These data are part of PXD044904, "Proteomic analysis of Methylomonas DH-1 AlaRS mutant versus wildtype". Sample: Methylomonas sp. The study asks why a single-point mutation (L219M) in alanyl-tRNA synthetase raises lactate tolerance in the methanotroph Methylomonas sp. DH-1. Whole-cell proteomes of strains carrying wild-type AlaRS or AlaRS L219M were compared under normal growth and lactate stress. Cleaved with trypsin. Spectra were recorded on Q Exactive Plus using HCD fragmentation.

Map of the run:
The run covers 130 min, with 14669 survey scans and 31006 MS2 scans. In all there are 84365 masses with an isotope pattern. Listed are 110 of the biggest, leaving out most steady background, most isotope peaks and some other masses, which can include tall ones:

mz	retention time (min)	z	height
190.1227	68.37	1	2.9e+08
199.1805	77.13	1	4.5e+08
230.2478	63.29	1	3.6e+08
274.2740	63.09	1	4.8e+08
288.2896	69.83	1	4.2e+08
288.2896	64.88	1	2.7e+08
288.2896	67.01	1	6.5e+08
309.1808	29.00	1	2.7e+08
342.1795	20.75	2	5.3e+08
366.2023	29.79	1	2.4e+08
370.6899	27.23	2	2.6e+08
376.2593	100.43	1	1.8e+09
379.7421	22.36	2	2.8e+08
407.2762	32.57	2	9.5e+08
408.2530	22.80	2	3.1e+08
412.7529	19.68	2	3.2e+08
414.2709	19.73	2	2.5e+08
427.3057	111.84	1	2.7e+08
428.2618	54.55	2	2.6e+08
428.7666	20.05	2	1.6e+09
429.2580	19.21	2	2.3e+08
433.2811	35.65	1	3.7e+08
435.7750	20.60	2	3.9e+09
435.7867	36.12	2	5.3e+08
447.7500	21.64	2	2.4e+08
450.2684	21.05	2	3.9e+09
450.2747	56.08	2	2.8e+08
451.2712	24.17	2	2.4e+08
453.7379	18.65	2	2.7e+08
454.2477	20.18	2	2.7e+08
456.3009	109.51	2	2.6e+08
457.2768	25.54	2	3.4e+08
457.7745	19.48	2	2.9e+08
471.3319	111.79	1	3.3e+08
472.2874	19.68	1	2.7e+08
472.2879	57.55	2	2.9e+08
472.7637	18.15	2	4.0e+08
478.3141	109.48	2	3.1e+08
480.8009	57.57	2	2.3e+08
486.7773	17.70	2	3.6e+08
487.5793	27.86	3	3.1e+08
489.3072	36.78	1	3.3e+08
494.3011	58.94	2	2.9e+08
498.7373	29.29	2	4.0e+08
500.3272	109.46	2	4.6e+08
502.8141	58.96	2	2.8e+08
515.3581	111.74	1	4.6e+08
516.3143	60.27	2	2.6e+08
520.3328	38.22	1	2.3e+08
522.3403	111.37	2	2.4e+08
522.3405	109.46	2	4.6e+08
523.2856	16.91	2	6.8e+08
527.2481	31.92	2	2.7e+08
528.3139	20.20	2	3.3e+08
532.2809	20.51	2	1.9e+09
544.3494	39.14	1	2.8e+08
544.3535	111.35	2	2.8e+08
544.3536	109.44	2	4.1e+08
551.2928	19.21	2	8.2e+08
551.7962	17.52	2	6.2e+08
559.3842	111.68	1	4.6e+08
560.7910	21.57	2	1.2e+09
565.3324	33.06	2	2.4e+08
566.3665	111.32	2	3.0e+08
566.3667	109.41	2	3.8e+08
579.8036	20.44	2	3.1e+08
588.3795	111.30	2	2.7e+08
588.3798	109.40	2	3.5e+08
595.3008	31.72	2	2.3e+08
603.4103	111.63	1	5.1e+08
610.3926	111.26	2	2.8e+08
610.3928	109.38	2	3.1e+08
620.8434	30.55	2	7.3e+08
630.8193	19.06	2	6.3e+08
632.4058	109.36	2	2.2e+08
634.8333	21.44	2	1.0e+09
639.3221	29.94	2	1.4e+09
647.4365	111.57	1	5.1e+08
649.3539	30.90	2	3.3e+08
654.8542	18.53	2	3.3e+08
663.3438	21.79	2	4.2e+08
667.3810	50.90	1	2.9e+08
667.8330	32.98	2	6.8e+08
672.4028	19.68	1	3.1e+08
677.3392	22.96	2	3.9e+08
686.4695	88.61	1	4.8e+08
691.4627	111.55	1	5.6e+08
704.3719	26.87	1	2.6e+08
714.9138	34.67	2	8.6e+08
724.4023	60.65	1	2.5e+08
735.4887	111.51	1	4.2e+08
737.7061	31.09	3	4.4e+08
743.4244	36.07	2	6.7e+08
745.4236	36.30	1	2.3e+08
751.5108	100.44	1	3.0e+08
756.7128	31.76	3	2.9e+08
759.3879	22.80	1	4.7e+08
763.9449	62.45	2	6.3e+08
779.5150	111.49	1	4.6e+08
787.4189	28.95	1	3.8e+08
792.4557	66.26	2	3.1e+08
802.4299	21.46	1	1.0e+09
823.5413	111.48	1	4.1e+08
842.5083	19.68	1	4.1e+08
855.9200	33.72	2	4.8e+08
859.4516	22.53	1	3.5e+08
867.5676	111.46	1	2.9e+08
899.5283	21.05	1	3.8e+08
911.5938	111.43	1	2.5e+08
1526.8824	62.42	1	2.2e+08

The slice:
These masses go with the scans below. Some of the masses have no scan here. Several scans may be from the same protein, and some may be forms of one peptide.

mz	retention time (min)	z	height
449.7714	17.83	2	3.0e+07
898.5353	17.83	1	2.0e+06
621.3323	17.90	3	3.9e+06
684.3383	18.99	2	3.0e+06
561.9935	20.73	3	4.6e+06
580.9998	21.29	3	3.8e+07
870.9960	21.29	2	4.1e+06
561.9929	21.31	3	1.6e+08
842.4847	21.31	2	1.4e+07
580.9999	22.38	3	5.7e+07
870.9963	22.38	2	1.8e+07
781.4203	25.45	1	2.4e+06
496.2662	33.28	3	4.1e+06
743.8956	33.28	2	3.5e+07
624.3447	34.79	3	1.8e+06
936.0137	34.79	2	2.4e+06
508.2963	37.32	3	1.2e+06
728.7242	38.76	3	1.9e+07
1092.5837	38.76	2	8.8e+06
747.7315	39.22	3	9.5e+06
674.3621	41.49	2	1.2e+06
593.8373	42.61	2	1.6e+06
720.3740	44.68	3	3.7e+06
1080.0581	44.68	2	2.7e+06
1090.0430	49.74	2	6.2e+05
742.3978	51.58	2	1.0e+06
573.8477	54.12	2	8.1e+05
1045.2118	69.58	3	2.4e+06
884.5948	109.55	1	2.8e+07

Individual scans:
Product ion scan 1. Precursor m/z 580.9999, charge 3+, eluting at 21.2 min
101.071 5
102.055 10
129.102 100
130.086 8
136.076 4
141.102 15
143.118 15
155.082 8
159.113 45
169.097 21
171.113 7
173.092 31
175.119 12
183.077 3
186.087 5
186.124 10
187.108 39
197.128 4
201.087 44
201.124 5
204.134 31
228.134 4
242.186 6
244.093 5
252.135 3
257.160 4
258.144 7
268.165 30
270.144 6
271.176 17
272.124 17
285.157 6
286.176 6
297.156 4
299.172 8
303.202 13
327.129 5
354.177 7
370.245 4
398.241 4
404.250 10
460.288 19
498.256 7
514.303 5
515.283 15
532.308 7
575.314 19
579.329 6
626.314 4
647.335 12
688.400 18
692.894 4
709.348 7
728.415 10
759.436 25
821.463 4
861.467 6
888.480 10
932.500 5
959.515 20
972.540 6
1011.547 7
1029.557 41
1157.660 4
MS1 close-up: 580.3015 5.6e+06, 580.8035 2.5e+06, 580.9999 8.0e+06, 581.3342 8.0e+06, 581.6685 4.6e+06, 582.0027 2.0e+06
Call: not identified

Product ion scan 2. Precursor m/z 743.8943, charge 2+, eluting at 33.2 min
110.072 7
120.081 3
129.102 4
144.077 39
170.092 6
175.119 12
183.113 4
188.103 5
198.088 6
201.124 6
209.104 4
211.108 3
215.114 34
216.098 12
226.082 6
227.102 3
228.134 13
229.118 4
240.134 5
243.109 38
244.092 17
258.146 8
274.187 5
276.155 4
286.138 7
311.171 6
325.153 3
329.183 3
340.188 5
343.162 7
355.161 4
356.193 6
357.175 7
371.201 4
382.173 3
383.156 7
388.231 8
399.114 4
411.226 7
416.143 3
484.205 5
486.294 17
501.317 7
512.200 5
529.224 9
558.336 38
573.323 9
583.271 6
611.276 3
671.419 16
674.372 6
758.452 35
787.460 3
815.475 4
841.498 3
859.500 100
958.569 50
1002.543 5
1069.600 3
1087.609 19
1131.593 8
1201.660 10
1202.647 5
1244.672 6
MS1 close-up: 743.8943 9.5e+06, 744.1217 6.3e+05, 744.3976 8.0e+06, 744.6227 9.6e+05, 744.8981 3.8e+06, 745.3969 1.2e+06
Call: GDLNEVTSLGLNVR (secure)
Source protein: 3-hexulose-6-phosphate synthase (A1356_20700, A0A177MZG5, Methylomonas koyamae)
Peak identities:
y1: 175.119
internal-VT-18: 183.113
internal-VT: 201.124
internal-NE-28: 216.098
internal-NE-18: 226.082
internal-LN: 228.134
internal-DL: 229.118
internal-NE: 244.092
a3: 258.146
y2: 274.187
b3: 286.138
internal-DLN: 343.162
internal-LNE: 357.175
y3-17: 371.201
b4-18: 382.173
b4-17: 383.156
y3: 388.231
y4: 501.317
b5-17: 512.200
b5: 529.224
y5: 558.336
y6: 671.419
y7: 758.452
y8-18: 841.498
y8: 859.500
y9: 958.569
y10-18: 1069.600
y10: 1087.609
y11: 1201.660

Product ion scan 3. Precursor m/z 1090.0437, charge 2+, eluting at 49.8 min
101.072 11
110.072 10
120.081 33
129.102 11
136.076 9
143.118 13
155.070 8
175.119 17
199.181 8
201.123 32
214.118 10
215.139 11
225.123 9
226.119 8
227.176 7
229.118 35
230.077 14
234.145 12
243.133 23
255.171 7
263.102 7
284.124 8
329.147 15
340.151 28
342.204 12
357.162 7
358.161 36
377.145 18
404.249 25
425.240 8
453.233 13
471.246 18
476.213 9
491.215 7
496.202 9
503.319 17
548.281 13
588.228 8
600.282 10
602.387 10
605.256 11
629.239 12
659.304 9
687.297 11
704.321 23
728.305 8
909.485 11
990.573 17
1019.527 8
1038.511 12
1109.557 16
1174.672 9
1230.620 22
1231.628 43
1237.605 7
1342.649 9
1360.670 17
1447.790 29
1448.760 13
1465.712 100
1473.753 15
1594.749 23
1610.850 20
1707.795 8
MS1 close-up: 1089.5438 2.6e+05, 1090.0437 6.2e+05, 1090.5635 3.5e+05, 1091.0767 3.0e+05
Call: ELDLLEPMQAEFTLTSGQR isolated at M+1 (secure)
Source protein: Multidrug transporter (A1507_14765, A0A177NDN8, Methylomonas koyamae)
Peak identities:
Q immonium: 101.072
F immonium: 120.081
y1: 175.119
a2: 215.139
b2-18: 225.123
b2: 243.133
internal-QAE: 329.147
b3-18: 340.151
internal-LDL: 342.204
internal-PMQ: 357.162
b3: 358.161
b4-18: 453.233
b4: 471.246
internal-QAEF: 476.213
y5: 548.281
y8: 909.485
y9: 1038.511
y10: 1109.557
y11: 1237.605
y13: 1465.712
y14: 1594.749

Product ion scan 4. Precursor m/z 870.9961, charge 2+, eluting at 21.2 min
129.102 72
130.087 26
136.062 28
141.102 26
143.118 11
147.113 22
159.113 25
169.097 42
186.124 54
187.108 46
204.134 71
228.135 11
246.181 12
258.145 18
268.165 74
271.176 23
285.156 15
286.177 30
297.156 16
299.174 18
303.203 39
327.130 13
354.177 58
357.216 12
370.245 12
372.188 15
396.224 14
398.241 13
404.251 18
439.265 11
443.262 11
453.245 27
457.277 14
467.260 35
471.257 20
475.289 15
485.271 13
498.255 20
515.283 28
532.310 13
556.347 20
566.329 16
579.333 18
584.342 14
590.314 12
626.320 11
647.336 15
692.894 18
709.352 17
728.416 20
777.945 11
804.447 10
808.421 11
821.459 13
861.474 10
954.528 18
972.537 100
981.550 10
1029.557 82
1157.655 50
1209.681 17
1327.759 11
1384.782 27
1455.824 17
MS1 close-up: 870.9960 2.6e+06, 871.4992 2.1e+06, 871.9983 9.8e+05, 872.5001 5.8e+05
Call: no reliable match

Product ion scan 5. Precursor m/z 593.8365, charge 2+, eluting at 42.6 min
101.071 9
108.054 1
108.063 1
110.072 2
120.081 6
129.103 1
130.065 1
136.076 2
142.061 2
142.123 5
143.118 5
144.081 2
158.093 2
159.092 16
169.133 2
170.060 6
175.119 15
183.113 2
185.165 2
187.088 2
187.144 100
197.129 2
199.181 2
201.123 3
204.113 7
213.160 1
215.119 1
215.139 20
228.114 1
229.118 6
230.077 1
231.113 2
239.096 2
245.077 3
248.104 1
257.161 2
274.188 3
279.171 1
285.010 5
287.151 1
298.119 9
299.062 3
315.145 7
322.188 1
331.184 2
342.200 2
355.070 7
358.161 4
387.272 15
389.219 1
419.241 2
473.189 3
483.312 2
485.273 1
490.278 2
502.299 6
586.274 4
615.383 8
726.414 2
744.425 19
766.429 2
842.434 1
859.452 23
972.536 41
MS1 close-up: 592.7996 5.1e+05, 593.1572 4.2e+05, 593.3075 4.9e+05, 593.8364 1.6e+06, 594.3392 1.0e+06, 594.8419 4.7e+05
Call: TILDELDLVR (secure)
Source protein: Probable protein kinase UbiB (ubiB, A0ABY2CMR8, Methylomonas methanica)
Peak identities:
y1-17: 158.093
y1: 175.119
internal-LV-28: 185.165
a2: 187.144
b2-18: 197.129
internal-LD-28: 201.123
internal-LV: 213.160
b2: 215.139
internal-LD: 229.118
internal-DE: 245.077
y2-17: 257.161
y2: 274.188
internal-ILD: 342.200
internal-LDE: 358.161
y3: 387.272
internal-DELD: 473.189
y4-17: 485.273
y4: 502.299
y5: 615.383
y6-18: 726.414
y6: 744.425
y7: 859.452
y8: 972.536

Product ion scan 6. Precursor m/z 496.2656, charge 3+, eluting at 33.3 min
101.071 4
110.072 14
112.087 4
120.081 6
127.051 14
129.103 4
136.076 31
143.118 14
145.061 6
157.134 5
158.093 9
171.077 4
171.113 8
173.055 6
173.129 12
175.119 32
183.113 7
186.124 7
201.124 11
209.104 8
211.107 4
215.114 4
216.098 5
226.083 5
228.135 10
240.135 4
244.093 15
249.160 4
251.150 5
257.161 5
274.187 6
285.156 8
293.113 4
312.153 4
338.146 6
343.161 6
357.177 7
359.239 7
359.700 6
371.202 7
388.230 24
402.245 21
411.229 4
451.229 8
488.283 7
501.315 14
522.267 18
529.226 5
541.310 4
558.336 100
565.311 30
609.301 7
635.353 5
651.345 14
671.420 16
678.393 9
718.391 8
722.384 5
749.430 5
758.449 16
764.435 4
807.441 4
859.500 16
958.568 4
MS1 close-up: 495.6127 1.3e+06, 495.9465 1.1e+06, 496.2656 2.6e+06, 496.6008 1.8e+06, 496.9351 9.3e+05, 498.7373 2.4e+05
Same neutral mass as scan 2, at another charge and at about the same time. Recurring here: that scan's y2, y3, y4, y5, y6, y7, y8 and y9.
Call: GDLNEVTSLGLNVR (secure)
Source protein: 3-hexulose-6-phosphate synthase (A1356_20700, A0A177MZG5, Methylomonas koyamae)
Peak identities:
R-17 immonium: 112.087
internal-LG-28: 143.118
a2: 145.061
y1-17: 158.093
internal-LG: 171.113
b2: 173.055
internal-VT-28: 173.129
y1: 175.119
internal-VT-18: 183.113
internal-VT: 201.124
internal-NE-28: 216.098
internal-NE-18: 226.083
internal-LN: 228.135
internal-NE: 244.093
y2-17: 257.161
y2: 274.187
internal-GLN: 285.156
internal-DLN: 343.161
internal-LNE: 357.177
y3-17: 371.202
y3: 388.230
y4: 501.315
b5: 529.226
y5-17: 541.310
y5: 558.336
y6: 671.420
y7: 758.449
y8: 859.500
y9: 958.568

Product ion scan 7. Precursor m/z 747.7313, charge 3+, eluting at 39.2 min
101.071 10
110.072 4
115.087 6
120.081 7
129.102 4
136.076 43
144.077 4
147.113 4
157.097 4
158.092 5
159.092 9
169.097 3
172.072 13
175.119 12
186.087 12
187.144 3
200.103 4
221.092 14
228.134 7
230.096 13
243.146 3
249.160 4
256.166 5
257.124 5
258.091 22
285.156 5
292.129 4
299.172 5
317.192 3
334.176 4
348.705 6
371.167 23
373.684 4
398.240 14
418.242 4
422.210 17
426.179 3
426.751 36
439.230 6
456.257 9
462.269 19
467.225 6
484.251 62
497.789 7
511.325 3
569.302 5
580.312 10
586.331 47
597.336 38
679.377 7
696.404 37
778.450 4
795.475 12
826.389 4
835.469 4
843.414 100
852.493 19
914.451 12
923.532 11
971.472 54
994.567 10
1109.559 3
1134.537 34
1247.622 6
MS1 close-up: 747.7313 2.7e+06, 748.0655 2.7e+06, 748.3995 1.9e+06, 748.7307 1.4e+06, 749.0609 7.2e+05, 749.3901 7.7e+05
Call: (cam)-AGANIIVVGAAIYGAPC(cam)PATAAR (uncertain)
Source protein: 3-hexulose-6-phosphate synthase (A1356_20700, A0A177MZG5, Methylomonas koyamae), if the peptide is right
Peak identities:
a1: 101.071
internal-VG-28: 129.102
Y immonium: 136.076
internal-VG: 157.097
a2: 158.092
internal-AP: 169.097
y1: 175.119
b2: 186.087
internal-GAA: 200.103
internal-YG: 221.092
internal-NI: 228.134
internal-PC(cam)-28: 230.096
internal-VVG: 256.166
b3: 257.124
internal-PC(cam): 258.091
y6-17^2+: 285.156
internal-YGA: 292.129
internal-ANI: 299.172
y3: 317.192
internal-IYG: 334.176
b4: 371.167
y7^2+: 373.684
y4: 418.242
y8^2+: 422.210
internal-APC(cam)P: 426.179
a5: 456.257
b5-17: 467.225
b5: 484.251
y6-17: 569.302
b6-17: 580.312
y6: 586.331
b6: 597.336
b7-17: 679.377
b7: 696.404
b8-17: 778.450
b8: 795.475
y8-17: 826.389
b9-17: 835.469
y8: 843.414
b9: 852.493
y9: 914.451
b10: 923.532
y10: 971.472
b11: 994.567
y11: 1134.537
y12: 1247.622

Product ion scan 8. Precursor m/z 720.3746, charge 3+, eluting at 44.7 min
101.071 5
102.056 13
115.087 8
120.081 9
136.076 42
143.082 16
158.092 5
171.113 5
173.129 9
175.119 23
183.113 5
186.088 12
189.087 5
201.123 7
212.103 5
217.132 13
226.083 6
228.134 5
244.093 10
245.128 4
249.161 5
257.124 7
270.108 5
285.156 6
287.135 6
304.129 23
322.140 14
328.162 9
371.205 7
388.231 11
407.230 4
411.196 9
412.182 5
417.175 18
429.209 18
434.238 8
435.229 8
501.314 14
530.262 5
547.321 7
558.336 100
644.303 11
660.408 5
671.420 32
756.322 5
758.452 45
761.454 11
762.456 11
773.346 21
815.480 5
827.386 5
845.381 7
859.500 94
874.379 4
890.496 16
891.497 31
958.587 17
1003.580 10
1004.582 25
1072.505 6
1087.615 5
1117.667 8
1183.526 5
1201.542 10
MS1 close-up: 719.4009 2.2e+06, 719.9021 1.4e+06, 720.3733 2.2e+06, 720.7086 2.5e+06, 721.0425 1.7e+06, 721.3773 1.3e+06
Relative to scan 6, the neutral mass is about 672.33 Da heavier. Recurring here: that scan's y1, y3, y4, y5, y6, y7 and y8. Moved by the same mass: scan 6's b2 to 845.381 (b9 here), b5 to 1201.542 (b12 here).
Call: AAGQTPFGDLNEVTSLGLNVR (secure)
Source protein: 3-hexulose-6-phosphate synthase (A1356_20700, A0A177MZG5, Methylomonas koyamae)
Peak identities:
Q immonium: 101.071
E immonium: 102.056
a2: 115.087
F immonium: 120.081
b2: 143.082
y1-17: 158.092
internal-LG: 171.113
internal-VT-28: 173.129
y1: 175.119
internal-VT-18: 183.113
internal-GQ: 186.088
internal-TS: 189.087
internal-VT: 201.123
internal-PF-28: 217.132
internal-NE-18: 226.083
internal-LN: 228.134
internal-NE: 244.093
internal-PF: 245.128
internal-AGQ: 257.124
internal-GLN: 285.156
internal-GQT: 287.135
b4: 328.162
y3-17: 371.205
y3: 388.231
b5-18: 411.196
b5-17: 412.182
internal-PFGD: 417.175
b5: 429.209
y4: 501.314
internal-PFGDL: 530.262
y5: 558.336
internal-PFGDLN: 644.303
y6: 671.420
y7: 758.452
b9: 845.381
y8: 859.500
b11: 1072.505
y10: 1087.615
b12: 1201.542

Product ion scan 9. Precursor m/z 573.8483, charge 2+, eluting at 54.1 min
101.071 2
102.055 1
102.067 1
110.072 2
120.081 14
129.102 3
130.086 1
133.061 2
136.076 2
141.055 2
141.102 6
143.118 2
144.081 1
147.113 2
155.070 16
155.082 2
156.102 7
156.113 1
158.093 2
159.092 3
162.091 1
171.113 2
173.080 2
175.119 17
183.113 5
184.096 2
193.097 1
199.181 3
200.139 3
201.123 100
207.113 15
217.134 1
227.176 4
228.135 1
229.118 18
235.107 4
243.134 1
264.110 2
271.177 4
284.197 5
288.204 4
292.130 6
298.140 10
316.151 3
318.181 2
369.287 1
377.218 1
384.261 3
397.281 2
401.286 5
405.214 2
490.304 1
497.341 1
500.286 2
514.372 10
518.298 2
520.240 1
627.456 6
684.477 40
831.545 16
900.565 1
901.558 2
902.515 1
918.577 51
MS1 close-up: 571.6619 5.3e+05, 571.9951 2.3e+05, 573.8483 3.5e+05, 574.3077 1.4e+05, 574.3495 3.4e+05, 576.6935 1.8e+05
Call: DISFGLLLLR (secure)
Source protein: Probable protein kinase UbiB (ubiB, A0ABY2CMR8, Methylomonas methanica)
Peak identities:
F immonium: 120.081
internal-GL-28: 143.118
y1-17: 158.093
internal-GL: 171.113
y1: 175.119
internal-LL-28: 199.181
a2: 201.123
internal-SF-28: 207.113
internal-LL: 227.176
b2: 229.118
internal-SF: 235.107
y2-17: 271.177
internal-GLL: 284.197
y2: 288.204
internal-SFG: 292.130
b3-18: 298.140
b3: 316.151
internal-FGL: 318.181
y3-17: 384.261
internal-GLLL: 397.281
y3: 401.286
internal-ISFG: 405.214
y4-17: 497.341
y4: 514.372
b5: 520.240
y5: 627.456
y6: 684.477
y7: 831.545
y8-18: 900.565
y8-17: 901.558
y8: 918.577

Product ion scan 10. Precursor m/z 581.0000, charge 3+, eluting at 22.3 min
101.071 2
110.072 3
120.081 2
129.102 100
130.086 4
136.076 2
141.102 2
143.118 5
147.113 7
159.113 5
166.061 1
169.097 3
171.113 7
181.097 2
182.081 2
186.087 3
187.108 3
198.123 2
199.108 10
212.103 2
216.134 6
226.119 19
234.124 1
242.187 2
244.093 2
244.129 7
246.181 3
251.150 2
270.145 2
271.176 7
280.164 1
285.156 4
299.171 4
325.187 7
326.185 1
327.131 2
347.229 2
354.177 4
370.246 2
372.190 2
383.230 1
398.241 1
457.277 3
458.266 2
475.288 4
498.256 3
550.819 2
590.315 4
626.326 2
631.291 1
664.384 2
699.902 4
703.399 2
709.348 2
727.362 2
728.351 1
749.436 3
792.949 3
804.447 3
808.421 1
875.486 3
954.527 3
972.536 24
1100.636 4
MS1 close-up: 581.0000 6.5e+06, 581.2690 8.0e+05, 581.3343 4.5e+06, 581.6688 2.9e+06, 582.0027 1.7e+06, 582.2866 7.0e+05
Call: (cam)-VSVAGGIKPATIDQTVK (probable)
Source protein: 3-hexulose-6-phosphate synthase (A1356_20700, A0A177MZG5, Methylomonas koyamae)
Peak identities:
Q immonium: 101.071
a1: 129.102
y1-17: 130.086
internal-PA-28: 141.102
internal-VA-28: 143.118
y1: 147.113
internal-SV-28: 159.113
internal-PA: 169.097
internal-VA: 171.113
internal-AGG: 186.087
internal-SV: 187.108
a2: 216.134
b2-18: 226.119
internal-IK: 242.187
internal-DQ: 244.093
b2: 244.129
y2: 246.181
internal-PAT: 270.145
internal-VAGG: 285.156
internal-AGGI: 299.171
b3-18: 325.187
y3: 347.229
internal-PATI: 383.230
internal-KPAT: 398.241
y4-18: 457.277
y4-17: 458.266
y4: 475.288
internal-PATID: 498.256
y10^2+: 550.819
y5: 590.315
y13^2+: 664.384
y14^2+: 699.902
y6: 703.399
y15^2+: 749.436
y16^2+: 792.949
y7: 804.447
y8: 875.486
y9-18: 954.527
y9: 972.536
y10: 1100.636

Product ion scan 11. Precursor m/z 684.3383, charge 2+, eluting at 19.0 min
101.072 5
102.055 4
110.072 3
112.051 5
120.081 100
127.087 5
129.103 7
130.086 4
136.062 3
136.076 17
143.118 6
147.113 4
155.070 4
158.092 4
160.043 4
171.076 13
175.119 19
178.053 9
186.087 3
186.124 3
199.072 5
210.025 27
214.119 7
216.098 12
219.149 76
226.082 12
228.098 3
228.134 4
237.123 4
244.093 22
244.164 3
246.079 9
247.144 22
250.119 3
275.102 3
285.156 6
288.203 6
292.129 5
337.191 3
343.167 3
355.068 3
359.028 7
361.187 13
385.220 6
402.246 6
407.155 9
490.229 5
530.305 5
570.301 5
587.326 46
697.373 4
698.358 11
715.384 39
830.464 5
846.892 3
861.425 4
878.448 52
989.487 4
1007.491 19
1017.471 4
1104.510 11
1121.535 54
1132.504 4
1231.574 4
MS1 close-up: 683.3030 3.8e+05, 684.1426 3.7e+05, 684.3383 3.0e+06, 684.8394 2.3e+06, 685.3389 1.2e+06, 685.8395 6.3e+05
Call: FVNEYQGQNLR (secure)
Source protein: Multidrug transporter (A1507_14765, A0A177NDN8, Methylomonas koyamae)
Peak identities:
Q immonium: 101.072
E immonium: 102.055
F immonium: 120.081
Y immonium: 136.076
y1-17: 158.092
y1: 175.119
internal-QG: 186.087
internal-VN-28: 186.124
internal-VN: 214.119
internal-NE-28: 216.098
a2: 219.149
internal-NE-18: 226.082
internal-NL: 228.134
internal-NE: 244.093
b2: 247.144
y2: 288.203
internal-YQ: 292.129
b3: 361.187
y3-17: 385.220
y3: 402.246
internal-NEY: 407.155
b4: 490.229
y4: 530.305
y5-17: 570.301
y5: 587.326
y6-17: 698.358
y6: 715.384
y7-17: 861.425
y7: 878.448
y8-18: 989.487
y8: 1007.491
y9-17: 1104.510
y9: 1121.535

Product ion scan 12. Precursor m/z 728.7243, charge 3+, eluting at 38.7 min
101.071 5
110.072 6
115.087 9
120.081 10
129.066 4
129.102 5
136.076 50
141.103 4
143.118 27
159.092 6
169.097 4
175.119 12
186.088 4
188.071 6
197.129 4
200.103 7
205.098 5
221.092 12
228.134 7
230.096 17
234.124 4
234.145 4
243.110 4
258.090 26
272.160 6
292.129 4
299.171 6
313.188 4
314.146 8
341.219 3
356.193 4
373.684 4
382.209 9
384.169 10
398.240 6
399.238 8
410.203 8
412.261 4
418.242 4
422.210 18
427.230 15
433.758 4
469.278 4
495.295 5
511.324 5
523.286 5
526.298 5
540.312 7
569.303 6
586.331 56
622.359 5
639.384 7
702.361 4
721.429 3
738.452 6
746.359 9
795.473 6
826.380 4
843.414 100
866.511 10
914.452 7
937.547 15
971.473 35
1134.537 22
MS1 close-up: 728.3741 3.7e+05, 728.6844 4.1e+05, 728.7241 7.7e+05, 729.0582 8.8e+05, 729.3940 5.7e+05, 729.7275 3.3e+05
Call: AGANIIVVGAAIYGAPC(cam)PATAAR (secure)
Source protein: 3-hexulose-6-phosphate synthase (A1356_20700, A0A177MZG5, Methylomonas koyamae)
Peak identities:
a2: 101.071
b2: 129.066
Y immonium: 136.076
internal-AP-28: 141.103
internal-AP: 169.097
y1: 175.119
internal-AN: 186.088
b3: 200.103
internal-YG: 221.092
internal-NI: 228.134
internal-PC(cam)-28: 230.096
internal-GAN: 243.110
internal-PC(cam): 258.090
internal-YGA: 292.129
internal-ANI: 299.171
internal-GAAI: 313.188
b4: 314.146
internal-NII: 341.219
internal-GANI: 356.193
y7^2+: 373.684
a5: 399.238
b5-17: 410.203
y4: 418.242
y8^2+: 422.210
b5: 427.230
b6-17: 523.286
b6: 540.312
y6-17: 569.303
y6: 586.331
b7-17: 622.359
b7: 639.384
b8-17: 721.429
b8: 738.452
y7: 746.359
b9: 795.473
y8-17: 826.380
y8: 843.414
b10: 866.511
y9: 914.452
b11: 937.547
y10: 971.473
y11: 1134.537

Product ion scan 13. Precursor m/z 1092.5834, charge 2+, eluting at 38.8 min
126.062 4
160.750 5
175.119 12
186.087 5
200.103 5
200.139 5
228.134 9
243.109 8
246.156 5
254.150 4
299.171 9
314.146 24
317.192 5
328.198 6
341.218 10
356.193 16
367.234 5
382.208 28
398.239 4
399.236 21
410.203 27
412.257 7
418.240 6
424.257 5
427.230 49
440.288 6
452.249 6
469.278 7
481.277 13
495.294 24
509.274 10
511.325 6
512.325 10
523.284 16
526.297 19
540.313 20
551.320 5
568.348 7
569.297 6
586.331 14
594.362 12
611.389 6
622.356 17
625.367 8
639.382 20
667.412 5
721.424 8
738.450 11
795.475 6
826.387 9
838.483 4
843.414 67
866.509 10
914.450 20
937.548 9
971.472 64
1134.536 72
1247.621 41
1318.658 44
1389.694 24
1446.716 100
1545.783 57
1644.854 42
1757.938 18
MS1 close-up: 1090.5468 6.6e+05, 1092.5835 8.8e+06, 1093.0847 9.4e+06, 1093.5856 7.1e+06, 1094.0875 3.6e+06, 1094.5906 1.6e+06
The same neutral mass as scan 12, in a different charge state and at about the same time. Recurring here: scan 12's b11, y1, y4, y6, y8, y9, y10 and y11.
Call: AGANIIVVGAAIYGAPC(cam)PATAAR (secure)
Source protein: 3-hexulose-6-phosphate synthase (A1356_20700, A0A177MZG5, Methylomonas koyamae)
Peak identities:
y1: 175.119
internal-AN: 186.087
b3: 200.103
internal-NI-28: 200.139
internal-NI: 228.134
internal-GAN: 243.109
y2: 246.156
internal-ANI: 299.171
b4: 314.146
y3: 317.192
internal-NII: 341.218
internal-GANI: 356.193
a5: 399.236
b5-17: 410.203
internal-ANII: 412.257
y4: 418.240
b5: 427.230
internal-NIIV: 440.288
b6-17: 523.284
b6: 540.313
y6: 586.331
a7: 611.389
b7-17: 622.356
b7: 639.382
b8-17: 721.424
b8: 738.450
b9: 795.475
y8-17: 826.387
y8: 843.414
b10: 866.509
y9: 914.450
b11: 937.548
y10: 971.472
y11: 1134.536
y12: 1247.621
y13: 1318.658
y14: 1389.694
y15: 1446.716
y16: 1545.783
y17: 1644.854
y18: 1757.938

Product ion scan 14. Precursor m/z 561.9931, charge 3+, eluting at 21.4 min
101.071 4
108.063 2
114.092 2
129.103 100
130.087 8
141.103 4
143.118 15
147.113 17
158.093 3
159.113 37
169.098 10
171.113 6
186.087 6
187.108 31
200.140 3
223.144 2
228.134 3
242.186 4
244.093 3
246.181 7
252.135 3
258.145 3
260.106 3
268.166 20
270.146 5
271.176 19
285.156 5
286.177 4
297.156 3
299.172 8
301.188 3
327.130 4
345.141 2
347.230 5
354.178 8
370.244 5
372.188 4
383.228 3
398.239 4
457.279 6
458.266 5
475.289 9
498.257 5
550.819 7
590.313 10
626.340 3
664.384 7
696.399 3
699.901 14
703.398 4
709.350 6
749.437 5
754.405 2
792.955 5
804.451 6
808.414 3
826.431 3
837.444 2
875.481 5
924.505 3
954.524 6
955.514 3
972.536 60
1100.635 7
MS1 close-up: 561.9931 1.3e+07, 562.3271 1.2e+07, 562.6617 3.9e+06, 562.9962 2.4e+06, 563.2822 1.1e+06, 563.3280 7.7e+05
Against scan 10, the neutral mass is about 57.02 Da lighter. The peaks in common include scan 10's y8, y9, y10, y10^2+, y13^2+, y14^2+, y15^2+ and y16^2+. Moved by the same mass: that scan's b2 to 187.108.
Call: VSVAGGIKPATIDQTVK (secure)
Source protein: 3-hexulose-6-phosphate synthase (A1356_20700, A0A177MZG5, Methylomonas koyamae)
Peak identities:
Q immonium: 101.071
y1-18: 129.103
y1-17: 130.087
internal-VA-28: 143.118
y1: 147.113
a2: 159.113
b2-18: 169.098
internal-VA: 171.113
internal-AGG: 186.087
b2: 187.108
internal-VAG: 228.134
internal-IK: 242.186
internal-DQ: 244.093
y2: 246.181
internal-PAT-18: 252.135
internal-SVA: 258.145
b3-18: 268.166
internal-PAT: 270.146
internal-VAGG: 285.156
b3: 286.177
internal-AGGI: 299.172
internal-DQT-18: 327.130
internal-DQT: 345.141
y3: 347.230
internal-PATI: 383.228
internal-KPAT: 398.239
y4-18: 457.279
y4-17: 458.266
y4: 475.289
internal-PATID: 498.257
y10^2+: 550.819
y5: 590.313
y13^2+: 664.384
y14^2+: 699.901
y6: 703.398
y15^2+: 749.437
y16^2+: 792.955
y7: 804.451
y8: 875.481
y9-18: 954.524
y9-17: 955.514
y9: 972.536
y10: 1100.635

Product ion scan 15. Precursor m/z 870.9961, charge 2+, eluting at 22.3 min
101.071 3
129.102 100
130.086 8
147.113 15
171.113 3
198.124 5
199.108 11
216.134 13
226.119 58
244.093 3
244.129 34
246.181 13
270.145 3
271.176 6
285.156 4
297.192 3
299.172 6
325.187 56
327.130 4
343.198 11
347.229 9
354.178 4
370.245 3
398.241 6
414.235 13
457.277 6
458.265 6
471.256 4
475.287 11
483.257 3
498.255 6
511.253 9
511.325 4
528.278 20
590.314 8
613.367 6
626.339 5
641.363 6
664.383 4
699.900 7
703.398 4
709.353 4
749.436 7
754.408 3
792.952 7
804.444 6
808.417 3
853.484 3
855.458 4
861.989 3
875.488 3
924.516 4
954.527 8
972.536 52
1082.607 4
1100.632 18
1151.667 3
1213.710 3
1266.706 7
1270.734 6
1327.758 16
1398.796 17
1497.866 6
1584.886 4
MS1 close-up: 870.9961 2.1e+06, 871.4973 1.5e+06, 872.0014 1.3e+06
The same neutral mass as scan 10, at another charge and at about the same time. The peaks in common include scan 10's y7, y8, y9, y10, y13^2+, y14^2+, y15^2+ and y16^2+.
Call: (cam)-VSVAGGIKPATIDQTVK (probable)
Source protein: 3-hexulose-6-phosphate synthase (A1356_20700, A0A177MZG5, Methylomonas koyamae)
Peak identities:
Q immonium: 101.071
a1: 129.102
y1-17: 130.086
y1: 147.113
internal-VA: 171.113
a2: 216.134
b2-18: 226.119
internal-DQ: 244.093
b2: 244.129
y2: 246.181
internal-PAT: 270.145
internal-VAGG: 285.156
internal-KPA: 297.192
internal-AGGI: 299.172
b3-18: 325.187
b3: 343.198
y3: 347.229
internal-KPAT: 398.241
b4: 414.235
y4-18: 457.277
y4-17: 458.265
b5: 471.256
y4: 475.287
internal-PATID: 498.255
b6: 528.278
y5: 590.314
a7: 613.367
b7: 641.363
y13^2+: 664.383
y14^2+: 699.900
y6: 703.398
y15^2+: 749.436
y16^2+: 792.952
y7: 804.444
parent-18^2+: 861.989
y8: 875.488
y9-18: 954.527
y9: 972.536
y10: 1100.632
y11: 1213.710
b13: 1266.706
y12: 1270.734
y13: 1327.758
y14: 1398.796
y15: 1497.866
y16: 1584.886

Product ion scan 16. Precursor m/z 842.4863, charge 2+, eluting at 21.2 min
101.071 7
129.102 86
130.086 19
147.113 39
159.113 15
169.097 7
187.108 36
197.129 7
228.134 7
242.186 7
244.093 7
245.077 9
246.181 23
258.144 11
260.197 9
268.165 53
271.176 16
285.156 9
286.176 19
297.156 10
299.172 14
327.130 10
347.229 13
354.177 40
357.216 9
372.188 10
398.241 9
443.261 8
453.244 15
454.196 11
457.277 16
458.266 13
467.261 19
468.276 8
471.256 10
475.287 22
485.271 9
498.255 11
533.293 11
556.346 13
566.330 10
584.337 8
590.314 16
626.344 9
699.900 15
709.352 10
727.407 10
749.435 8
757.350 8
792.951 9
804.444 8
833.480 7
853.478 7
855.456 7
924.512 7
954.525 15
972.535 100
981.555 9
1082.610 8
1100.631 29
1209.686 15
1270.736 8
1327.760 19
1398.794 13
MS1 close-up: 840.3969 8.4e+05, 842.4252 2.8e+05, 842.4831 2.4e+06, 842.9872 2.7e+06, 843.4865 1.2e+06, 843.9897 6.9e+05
Same neutral mass as scan 14, at another charge and at about the same time. Shared peaks include scan 14's y4, y5, y7, y9, y10, y14^2+, y15^2+ and y16^2+.
Call: VSVAGGIKPATIDQTVK (secure)
Source protein: 3-hexulose-6-phosphate synthase (A1356_20700, A0A177MZG5, Methylomonas koyamae)
Peak identities:
Q immonium: 101.071
y1-18: 129.102
y1-17: 130.086
y1: 147.113
a2: 159.113
b2-18: 169.097
b2: 187.108
internal-VAG: 228.134
internal-IK: 242.186
internal-DQ: 244.093
y2: 246.181
internal-SVA: 258.144
b3-18: 268.165
internal-VAGG: 285.156
b3: 286.176
internal-AGGI: 299.172
y3: 347.229
b4: 357.216
internal-KPAT: 398.241
a6: 443.261
b6-18: 453.244
y4-18: 457.277
y4-17: 458.266
b6: 471.256
y4: 475.287
internal-PATID: 498.255
a7: 556.346
b7-18: 566.330
b7: 584.337
y5: 590.314
y14^2+: 699.900
y15^2+: 749.435
y16^2+: 792.951
y7: 804.444
parent-18^2+: 833.480
y9-18: 954.525
y9: 972.535
y10-18: 1082.610
y10: 1100.631
b13: 1209.686
y12: 1270.736
y13: 1327.760
y14: 1398.794

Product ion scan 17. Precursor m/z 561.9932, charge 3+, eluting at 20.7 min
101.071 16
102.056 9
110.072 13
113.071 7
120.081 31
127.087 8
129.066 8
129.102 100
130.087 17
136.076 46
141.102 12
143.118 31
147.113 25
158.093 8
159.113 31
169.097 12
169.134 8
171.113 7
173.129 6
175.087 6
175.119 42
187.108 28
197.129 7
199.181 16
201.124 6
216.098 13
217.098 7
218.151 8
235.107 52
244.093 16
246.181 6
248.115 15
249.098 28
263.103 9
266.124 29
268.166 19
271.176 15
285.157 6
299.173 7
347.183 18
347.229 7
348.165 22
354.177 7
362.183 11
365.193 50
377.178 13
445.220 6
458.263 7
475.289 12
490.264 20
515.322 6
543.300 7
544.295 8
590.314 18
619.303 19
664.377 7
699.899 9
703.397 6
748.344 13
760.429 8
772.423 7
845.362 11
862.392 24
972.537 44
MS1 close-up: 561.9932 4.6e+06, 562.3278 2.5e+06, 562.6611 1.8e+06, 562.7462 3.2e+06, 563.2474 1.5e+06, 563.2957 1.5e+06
Same neutral mass as scan 16, at another charge and at about the same time. Recurring here: that scan's b2, y1, y2, y3, y4, y5, y9 and y14^2+.
Call: VSVAGGIKPATIDQTVK (secure)
Source protein: 3-hexulose-6-phosphate synthase (A1356_20700, A0A177MZG5, Methylomonas koyamae)
Peak identities:
Q immonium: 101.071
y1-18: 129.102
y1-17: 130.087
y1: 147.113
a2: 159.113
b2-18: 169.097
b2: 187.108
y2: 246.181
b3-18: 268.166
internal-VAGG: 285.157
internal-AGGI: 299.173
y3: 347.229
y4-17: 458.263
y4: 475.289
y5: 590.314
y13^2+: 664.377
y14^2+: 699.899
y6: 703.397
b16-18^2+: 760.429
y9: 972.537

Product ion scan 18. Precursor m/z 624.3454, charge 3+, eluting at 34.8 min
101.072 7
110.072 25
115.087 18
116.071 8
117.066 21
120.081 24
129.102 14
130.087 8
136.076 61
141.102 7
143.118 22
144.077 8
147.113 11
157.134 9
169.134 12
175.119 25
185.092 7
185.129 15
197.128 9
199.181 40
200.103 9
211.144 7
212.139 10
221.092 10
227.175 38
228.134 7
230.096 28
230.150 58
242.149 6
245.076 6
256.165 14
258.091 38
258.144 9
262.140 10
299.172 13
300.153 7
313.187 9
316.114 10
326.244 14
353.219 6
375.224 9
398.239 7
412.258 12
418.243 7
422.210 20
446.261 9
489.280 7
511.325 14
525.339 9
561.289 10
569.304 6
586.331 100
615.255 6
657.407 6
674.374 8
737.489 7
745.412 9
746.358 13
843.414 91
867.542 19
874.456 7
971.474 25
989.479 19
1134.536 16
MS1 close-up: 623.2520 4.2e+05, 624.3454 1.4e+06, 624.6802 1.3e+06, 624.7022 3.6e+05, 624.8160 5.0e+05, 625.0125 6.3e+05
Relative to scan 12, the neutral mass is about 313.14 Da lighter. Recurring here: that scan's y1, y4, y6, y7, y8, y8^2+, y10 and y11. Shifted by that mass: scan 12's b6 to 227.175 (b2 here), b7 to 326.244 (b3 here).
Call: IIVVGAAIYGAPC(cam)PATAAR (secure)
Source protein: 3-hexulose-6-phosphate synthase (A1356_20700, A0A177MZG5, Methylomonas koyamae)
Peak identities:
Y immonium: 136.076
internal-AI-28: 157.134
y1: 175.119
internal-AI: 185.129
a2: 199.181
internal-GAA: 200.103
internal-YG: 221.092
b2: 227.175
internal-VGA: 228.134
internal-PC(cam)-28: 230.096
internal-VVG: 256.165
internal-PC(cam): 258.091
internal-VGAA: 299.172
internal-GAAI: 313.187
b3: 326.244
y4: 418.243
y8^2+: 422.210
y5: 489.280
y6-17: 569.304
y6: 586.331
b8: 737.489
y7: 746.358
y8: 843.414
y10: 971.474
y11: 1134.536

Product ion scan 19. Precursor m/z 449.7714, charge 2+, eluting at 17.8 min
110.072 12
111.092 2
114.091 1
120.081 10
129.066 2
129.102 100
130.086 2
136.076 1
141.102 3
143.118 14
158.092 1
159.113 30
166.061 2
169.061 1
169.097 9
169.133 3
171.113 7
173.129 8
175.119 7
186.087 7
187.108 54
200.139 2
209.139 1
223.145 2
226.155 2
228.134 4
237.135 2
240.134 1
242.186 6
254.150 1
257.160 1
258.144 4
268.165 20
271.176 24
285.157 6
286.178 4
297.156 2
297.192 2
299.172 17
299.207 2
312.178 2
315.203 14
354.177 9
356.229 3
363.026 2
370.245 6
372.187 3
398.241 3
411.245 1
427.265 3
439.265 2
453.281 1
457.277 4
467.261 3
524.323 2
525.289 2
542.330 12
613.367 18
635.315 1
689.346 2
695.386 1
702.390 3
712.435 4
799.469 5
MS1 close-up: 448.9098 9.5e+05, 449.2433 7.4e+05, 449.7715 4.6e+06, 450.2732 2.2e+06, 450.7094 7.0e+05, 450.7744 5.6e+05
Against scan 14, this peptide measures about 785.43 Da lighter. Recurring here: scan 14's b2 and b3. Shifted by that mass: that scan's y10 to 315.203 (y3 here).
Call: VSVAGGIKPA (secure)
Source protein: 3-hexulose-6-phosphate synthase (A1356_20700, A0A177MZG5, Methylomonas koyamae)
Peak identities:
a2: 159.113
b2-18: 169.097
internal-AGG: 186.087
b2: 187.108
internal-VAG: 228.134
internal-SVA-18: 240.134
internal-SVA: 258.144
b3-18: 268.165
internal-VAGG: 285.157
b3: 286.178
y3-18: 297.192
internal-AGGI: 299.172
internal-GIK: 299.207
y3: 315.203
internal-GGIK: 356.229
y6: 542.330
y7: 613.367
b8: 712.435
y9: 799.469

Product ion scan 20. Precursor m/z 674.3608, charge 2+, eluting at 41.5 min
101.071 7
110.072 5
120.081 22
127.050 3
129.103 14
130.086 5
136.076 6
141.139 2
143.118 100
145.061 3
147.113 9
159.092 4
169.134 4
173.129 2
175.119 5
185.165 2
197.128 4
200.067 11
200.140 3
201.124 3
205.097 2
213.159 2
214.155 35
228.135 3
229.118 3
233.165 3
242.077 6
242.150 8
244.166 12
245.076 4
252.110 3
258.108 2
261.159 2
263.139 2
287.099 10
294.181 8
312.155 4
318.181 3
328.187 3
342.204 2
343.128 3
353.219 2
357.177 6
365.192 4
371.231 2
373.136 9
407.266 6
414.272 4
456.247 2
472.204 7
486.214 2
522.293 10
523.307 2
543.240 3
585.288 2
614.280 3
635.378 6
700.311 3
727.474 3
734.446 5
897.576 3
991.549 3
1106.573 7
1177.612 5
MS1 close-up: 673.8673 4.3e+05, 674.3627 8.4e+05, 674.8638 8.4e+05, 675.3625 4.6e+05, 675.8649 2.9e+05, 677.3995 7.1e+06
Call: (cam)-LADEQVIDLFK (probable)
Source protein: Multidrug transporter (A1507_14765, A0A177NDN8, Methylomonas koyamae)
Peak identities:
Q immonium: 101.071
F immonium: 120.081
y1-18: 129.103
y1-17: 130.086
a1: 143.118
y1: 147.113
internal-VI-28: 185.165
internal-QV-28: 200.140
internal-ID-28: 201.124
internal-VI: 213.159
a2: 214.155
internal-QV: 228.135
internal-ID: 229.118
internal-LF-28: 233.165
b2: 242.150
internal-DE: 245.076
internal-EQ: 258.108
internal-LF: 261.159
y2: 294.181
internal-VID: 328.187
internal-IDL: 342.204
b3: 357.177
internal-DEQ: 373.136
y3: 407.266
internal-QVID: 456.247
internal-DEQV: 472.204
y4: 522.293
b5: 614.280
y5: 635.378
y6: 734.446
y8: 991.549
y9: 1106.573
y10: 1177.612

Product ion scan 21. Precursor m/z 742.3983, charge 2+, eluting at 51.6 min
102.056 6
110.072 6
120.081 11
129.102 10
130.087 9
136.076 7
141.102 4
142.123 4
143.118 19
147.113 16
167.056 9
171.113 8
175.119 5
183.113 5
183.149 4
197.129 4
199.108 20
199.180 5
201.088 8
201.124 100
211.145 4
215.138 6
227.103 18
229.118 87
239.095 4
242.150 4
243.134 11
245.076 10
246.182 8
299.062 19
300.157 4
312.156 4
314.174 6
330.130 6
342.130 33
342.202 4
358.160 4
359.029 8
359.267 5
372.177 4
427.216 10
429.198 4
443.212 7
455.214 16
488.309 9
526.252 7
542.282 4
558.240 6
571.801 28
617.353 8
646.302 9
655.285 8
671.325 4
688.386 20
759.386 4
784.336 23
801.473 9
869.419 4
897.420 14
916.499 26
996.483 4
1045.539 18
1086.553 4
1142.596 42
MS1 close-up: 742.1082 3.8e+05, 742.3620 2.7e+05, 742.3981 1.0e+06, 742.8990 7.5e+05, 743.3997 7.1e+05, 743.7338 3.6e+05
Call: DLLPEDIAEELVK (secure)
Source protein: Probable protein kinase UbiB (ubiB, A0ABY2CMR8, Methylomonas methanica)
Peak identities:
E immonium: 102.056
y1-18: 129.102
y1-17: 130.087
y1: 147.113
internal-LP-28: 183.149
internal-PE-28: 199.108
internal-AE: 201.088
a2: 201.124
internal-LP: 211.145
internal-EL-28: 215.138
internal-PE: 227.103
b2: 229.118
internal-EL: 243.134
internal-ED: 245.076
y2: 246.182
internal-DIA: 300.157
internal-IAE: 314.174
internal-AEE: 330.130
internal-PED: 342.130
b3: 342.202
internal-EDI: 358.160
y3: 359.267
internal-EEL: 372.177
internal-EDIA: 429.198
internal-IAEE: 443.212
internal-LPED: 455.214
y4: 488.309
internal-PEDIA: 526.252
y10^2+: 571.801
y5: 617.353
y6: 688.386
y7: 801.473
y8: 916.499
b9: 996.483
y9: 1045.539
y10: 1142.596

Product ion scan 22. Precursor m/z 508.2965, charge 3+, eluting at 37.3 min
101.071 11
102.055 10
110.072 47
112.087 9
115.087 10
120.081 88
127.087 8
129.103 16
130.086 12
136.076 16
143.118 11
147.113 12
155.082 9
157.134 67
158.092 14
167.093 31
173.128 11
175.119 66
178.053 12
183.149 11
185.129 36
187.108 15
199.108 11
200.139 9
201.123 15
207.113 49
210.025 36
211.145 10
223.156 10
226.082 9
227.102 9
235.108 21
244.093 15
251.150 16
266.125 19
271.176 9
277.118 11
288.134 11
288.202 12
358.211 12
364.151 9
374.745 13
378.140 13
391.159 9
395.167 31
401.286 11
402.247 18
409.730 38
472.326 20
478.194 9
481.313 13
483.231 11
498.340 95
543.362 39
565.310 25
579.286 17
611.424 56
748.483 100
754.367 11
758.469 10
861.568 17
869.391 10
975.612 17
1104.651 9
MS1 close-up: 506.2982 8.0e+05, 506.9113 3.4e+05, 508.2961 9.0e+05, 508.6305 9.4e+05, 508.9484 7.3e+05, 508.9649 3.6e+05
Call: IASFENIHLPLIR (secure)
Source protein: Pseudaminic acid synthase (A1507_16430, A0A177N9V3, Methylomonas koyamae)
Peak identities:
E immonium: 102.055
H immonium: 110.072
R-17 immonium: 112.087
F immonium: 120.081
a2: 157.134
y1-17: 158.092
y1: 175.119
internal-LP-28: 183.149
b2: 185.129
internal-SF-28: 207.113
internal-LP: 211.145
internal-IH-28: 223.156
internal-EN-18: 226.082
internal-SF: 235.108
internal-EN: 244.093
internal-IH: 251.150
y2-17: 271.176
internal-FE: 277.118
y2: 288.202
internal-SFE: 364.151
y6^2+: 374.745
internal-FEN: 391.159
y3: 401.286
internal-SFEN: 478.194
y4-17: 481.313
y4: 498.340
y5: 611.424
y6: 748.483
y7: 861.568
y8: 975.612
y9: 1104.651

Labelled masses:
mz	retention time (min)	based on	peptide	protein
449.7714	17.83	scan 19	VSVAGGIKPA	3-hexulose-6-phosphate synthase (A0A177MZG5)
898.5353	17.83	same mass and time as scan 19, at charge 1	VSVAGGIKPA	3-hexulose-6-phosphate synthase (A0A177MZG5)
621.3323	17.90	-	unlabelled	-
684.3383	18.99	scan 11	FVNEYQGQNLR	Multidrug transporter (A0A177NDN8)
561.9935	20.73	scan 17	VSVAGGIKPATIDQTVK	3-hexulose-6-phosphate synthase (A0A177MZG5)
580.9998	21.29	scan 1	unlabelled	-
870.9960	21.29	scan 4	unlabelled	-
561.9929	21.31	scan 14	VSVAGGIKPATIDQTVK	3-hexulose-6-phosphate synthase (A0A177MZG5)
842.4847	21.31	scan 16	VSVAGGIKPATIDQTVK	3-hexulose-6-phosphate synthase (A0A177MZG5)
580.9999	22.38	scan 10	(cam)-VSVAGGIKPATIDQTVK	3-hexulose-6-phosphate synthase (A0A177MZG5)
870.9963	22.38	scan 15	(cam)-VSVAGGIKPATIDQTVK	3-hexulose-6-phosphate synthase (A0A177MZG5)
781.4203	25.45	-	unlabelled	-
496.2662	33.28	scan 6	GDLNEVTSLGLNVR	3-hexulose-6-phosphate synthase (A0A177MZG5)
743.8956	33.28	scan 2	GDLNEVTSLGLNVR	3-hexulose-6-phosphate synthase (A0A177MZG5)
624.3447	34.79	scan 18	IIVVGAAIYGAPC(cam)PATAAR	3-hexulose-6-phosphate synthase (A0A177MZG5)
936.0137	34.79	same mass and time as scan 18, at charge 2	IIVVGAAIYGAPC(cam)PATAAR	3-hexulose-6-phosphate synthase (A0A177MZG5)
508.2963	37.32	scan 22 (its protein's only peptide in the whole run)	IASFENIHLPLIR	Pseudaminic acid synthase (A0A177N9V3) (rests on one peptide)
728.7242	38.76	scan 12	AGANIIVVGAAIYGAPC(cam)PATAAR	3-hexulose-6-phosphate synthase (A0A177MZG5)
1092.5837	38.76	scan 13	AGANIIVVGAAIYGAPC(cam)PATAAR	3-hexulose-6-phosphate synthase (A0A177MZG5)
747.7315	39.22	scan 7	(cam)-AGANIIVVGAAIYGAPC(cam)PATAAR (uncertain)	3-hexulose-6-phosphate synthase (A0A177MZG5), if the peptide is right
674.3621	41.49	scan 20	(cam)-LADEQVIDLFK	Multidrug transporter (A0A177NDN8)
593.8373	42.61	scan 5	TILDELDLVR	ubiB
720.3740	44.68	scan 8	AAGQTPFGDLNEVTSLGLNVR	3-hexulose-6-phosphate synthase (A0A177MZG5)
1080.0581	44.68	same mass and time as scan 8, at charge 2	AAGQTPFGDLNEVTSLGLNVR	3-hexulose-6-phosphate synthase (A0A177MZG5)
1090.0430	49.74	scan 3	ELDLLEPMQAEFTLTSGQR isolated at M+1	Multidrug transporter (A0A177NDN8)
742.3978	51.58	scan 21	DLLPEDIAEELVK	ubiB
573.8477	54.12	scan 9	DISFGLLLLR	ubiB
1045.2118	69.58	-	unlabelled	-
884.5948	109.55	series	likely an ethoxylated polymer, one of a series 44.026 Da apart in neutral mass	-

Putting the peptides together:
- Scans 2, 6, 8, 10, 12, 13, 14, 15, 16, 17, 18 and 19: 6 peptides of 3-hexulose-6-phosphate synthase (A1356_20700, A0A177MZG5, Methylomonas koyamae). These scans cover residues 144-204 of its 215 residues. Scan 7 may belong here too.
- Scans 3, 11 and 20: 3 peptides of Multidrug transporter (A1507_14765, A0A177NDN8, Methylomonas koyamae). These scans cover residues 148-158, 168-186 and 203-213 of its 266 residues.
- Scans 5, 9 and 21: 3 peptides of Probable protein kinase UbiB (ubiB, A0ABY2CMR8, Methylomonas methanica). These scans cover residues 81-93, 198-207 and 372-381 of its 522 residues.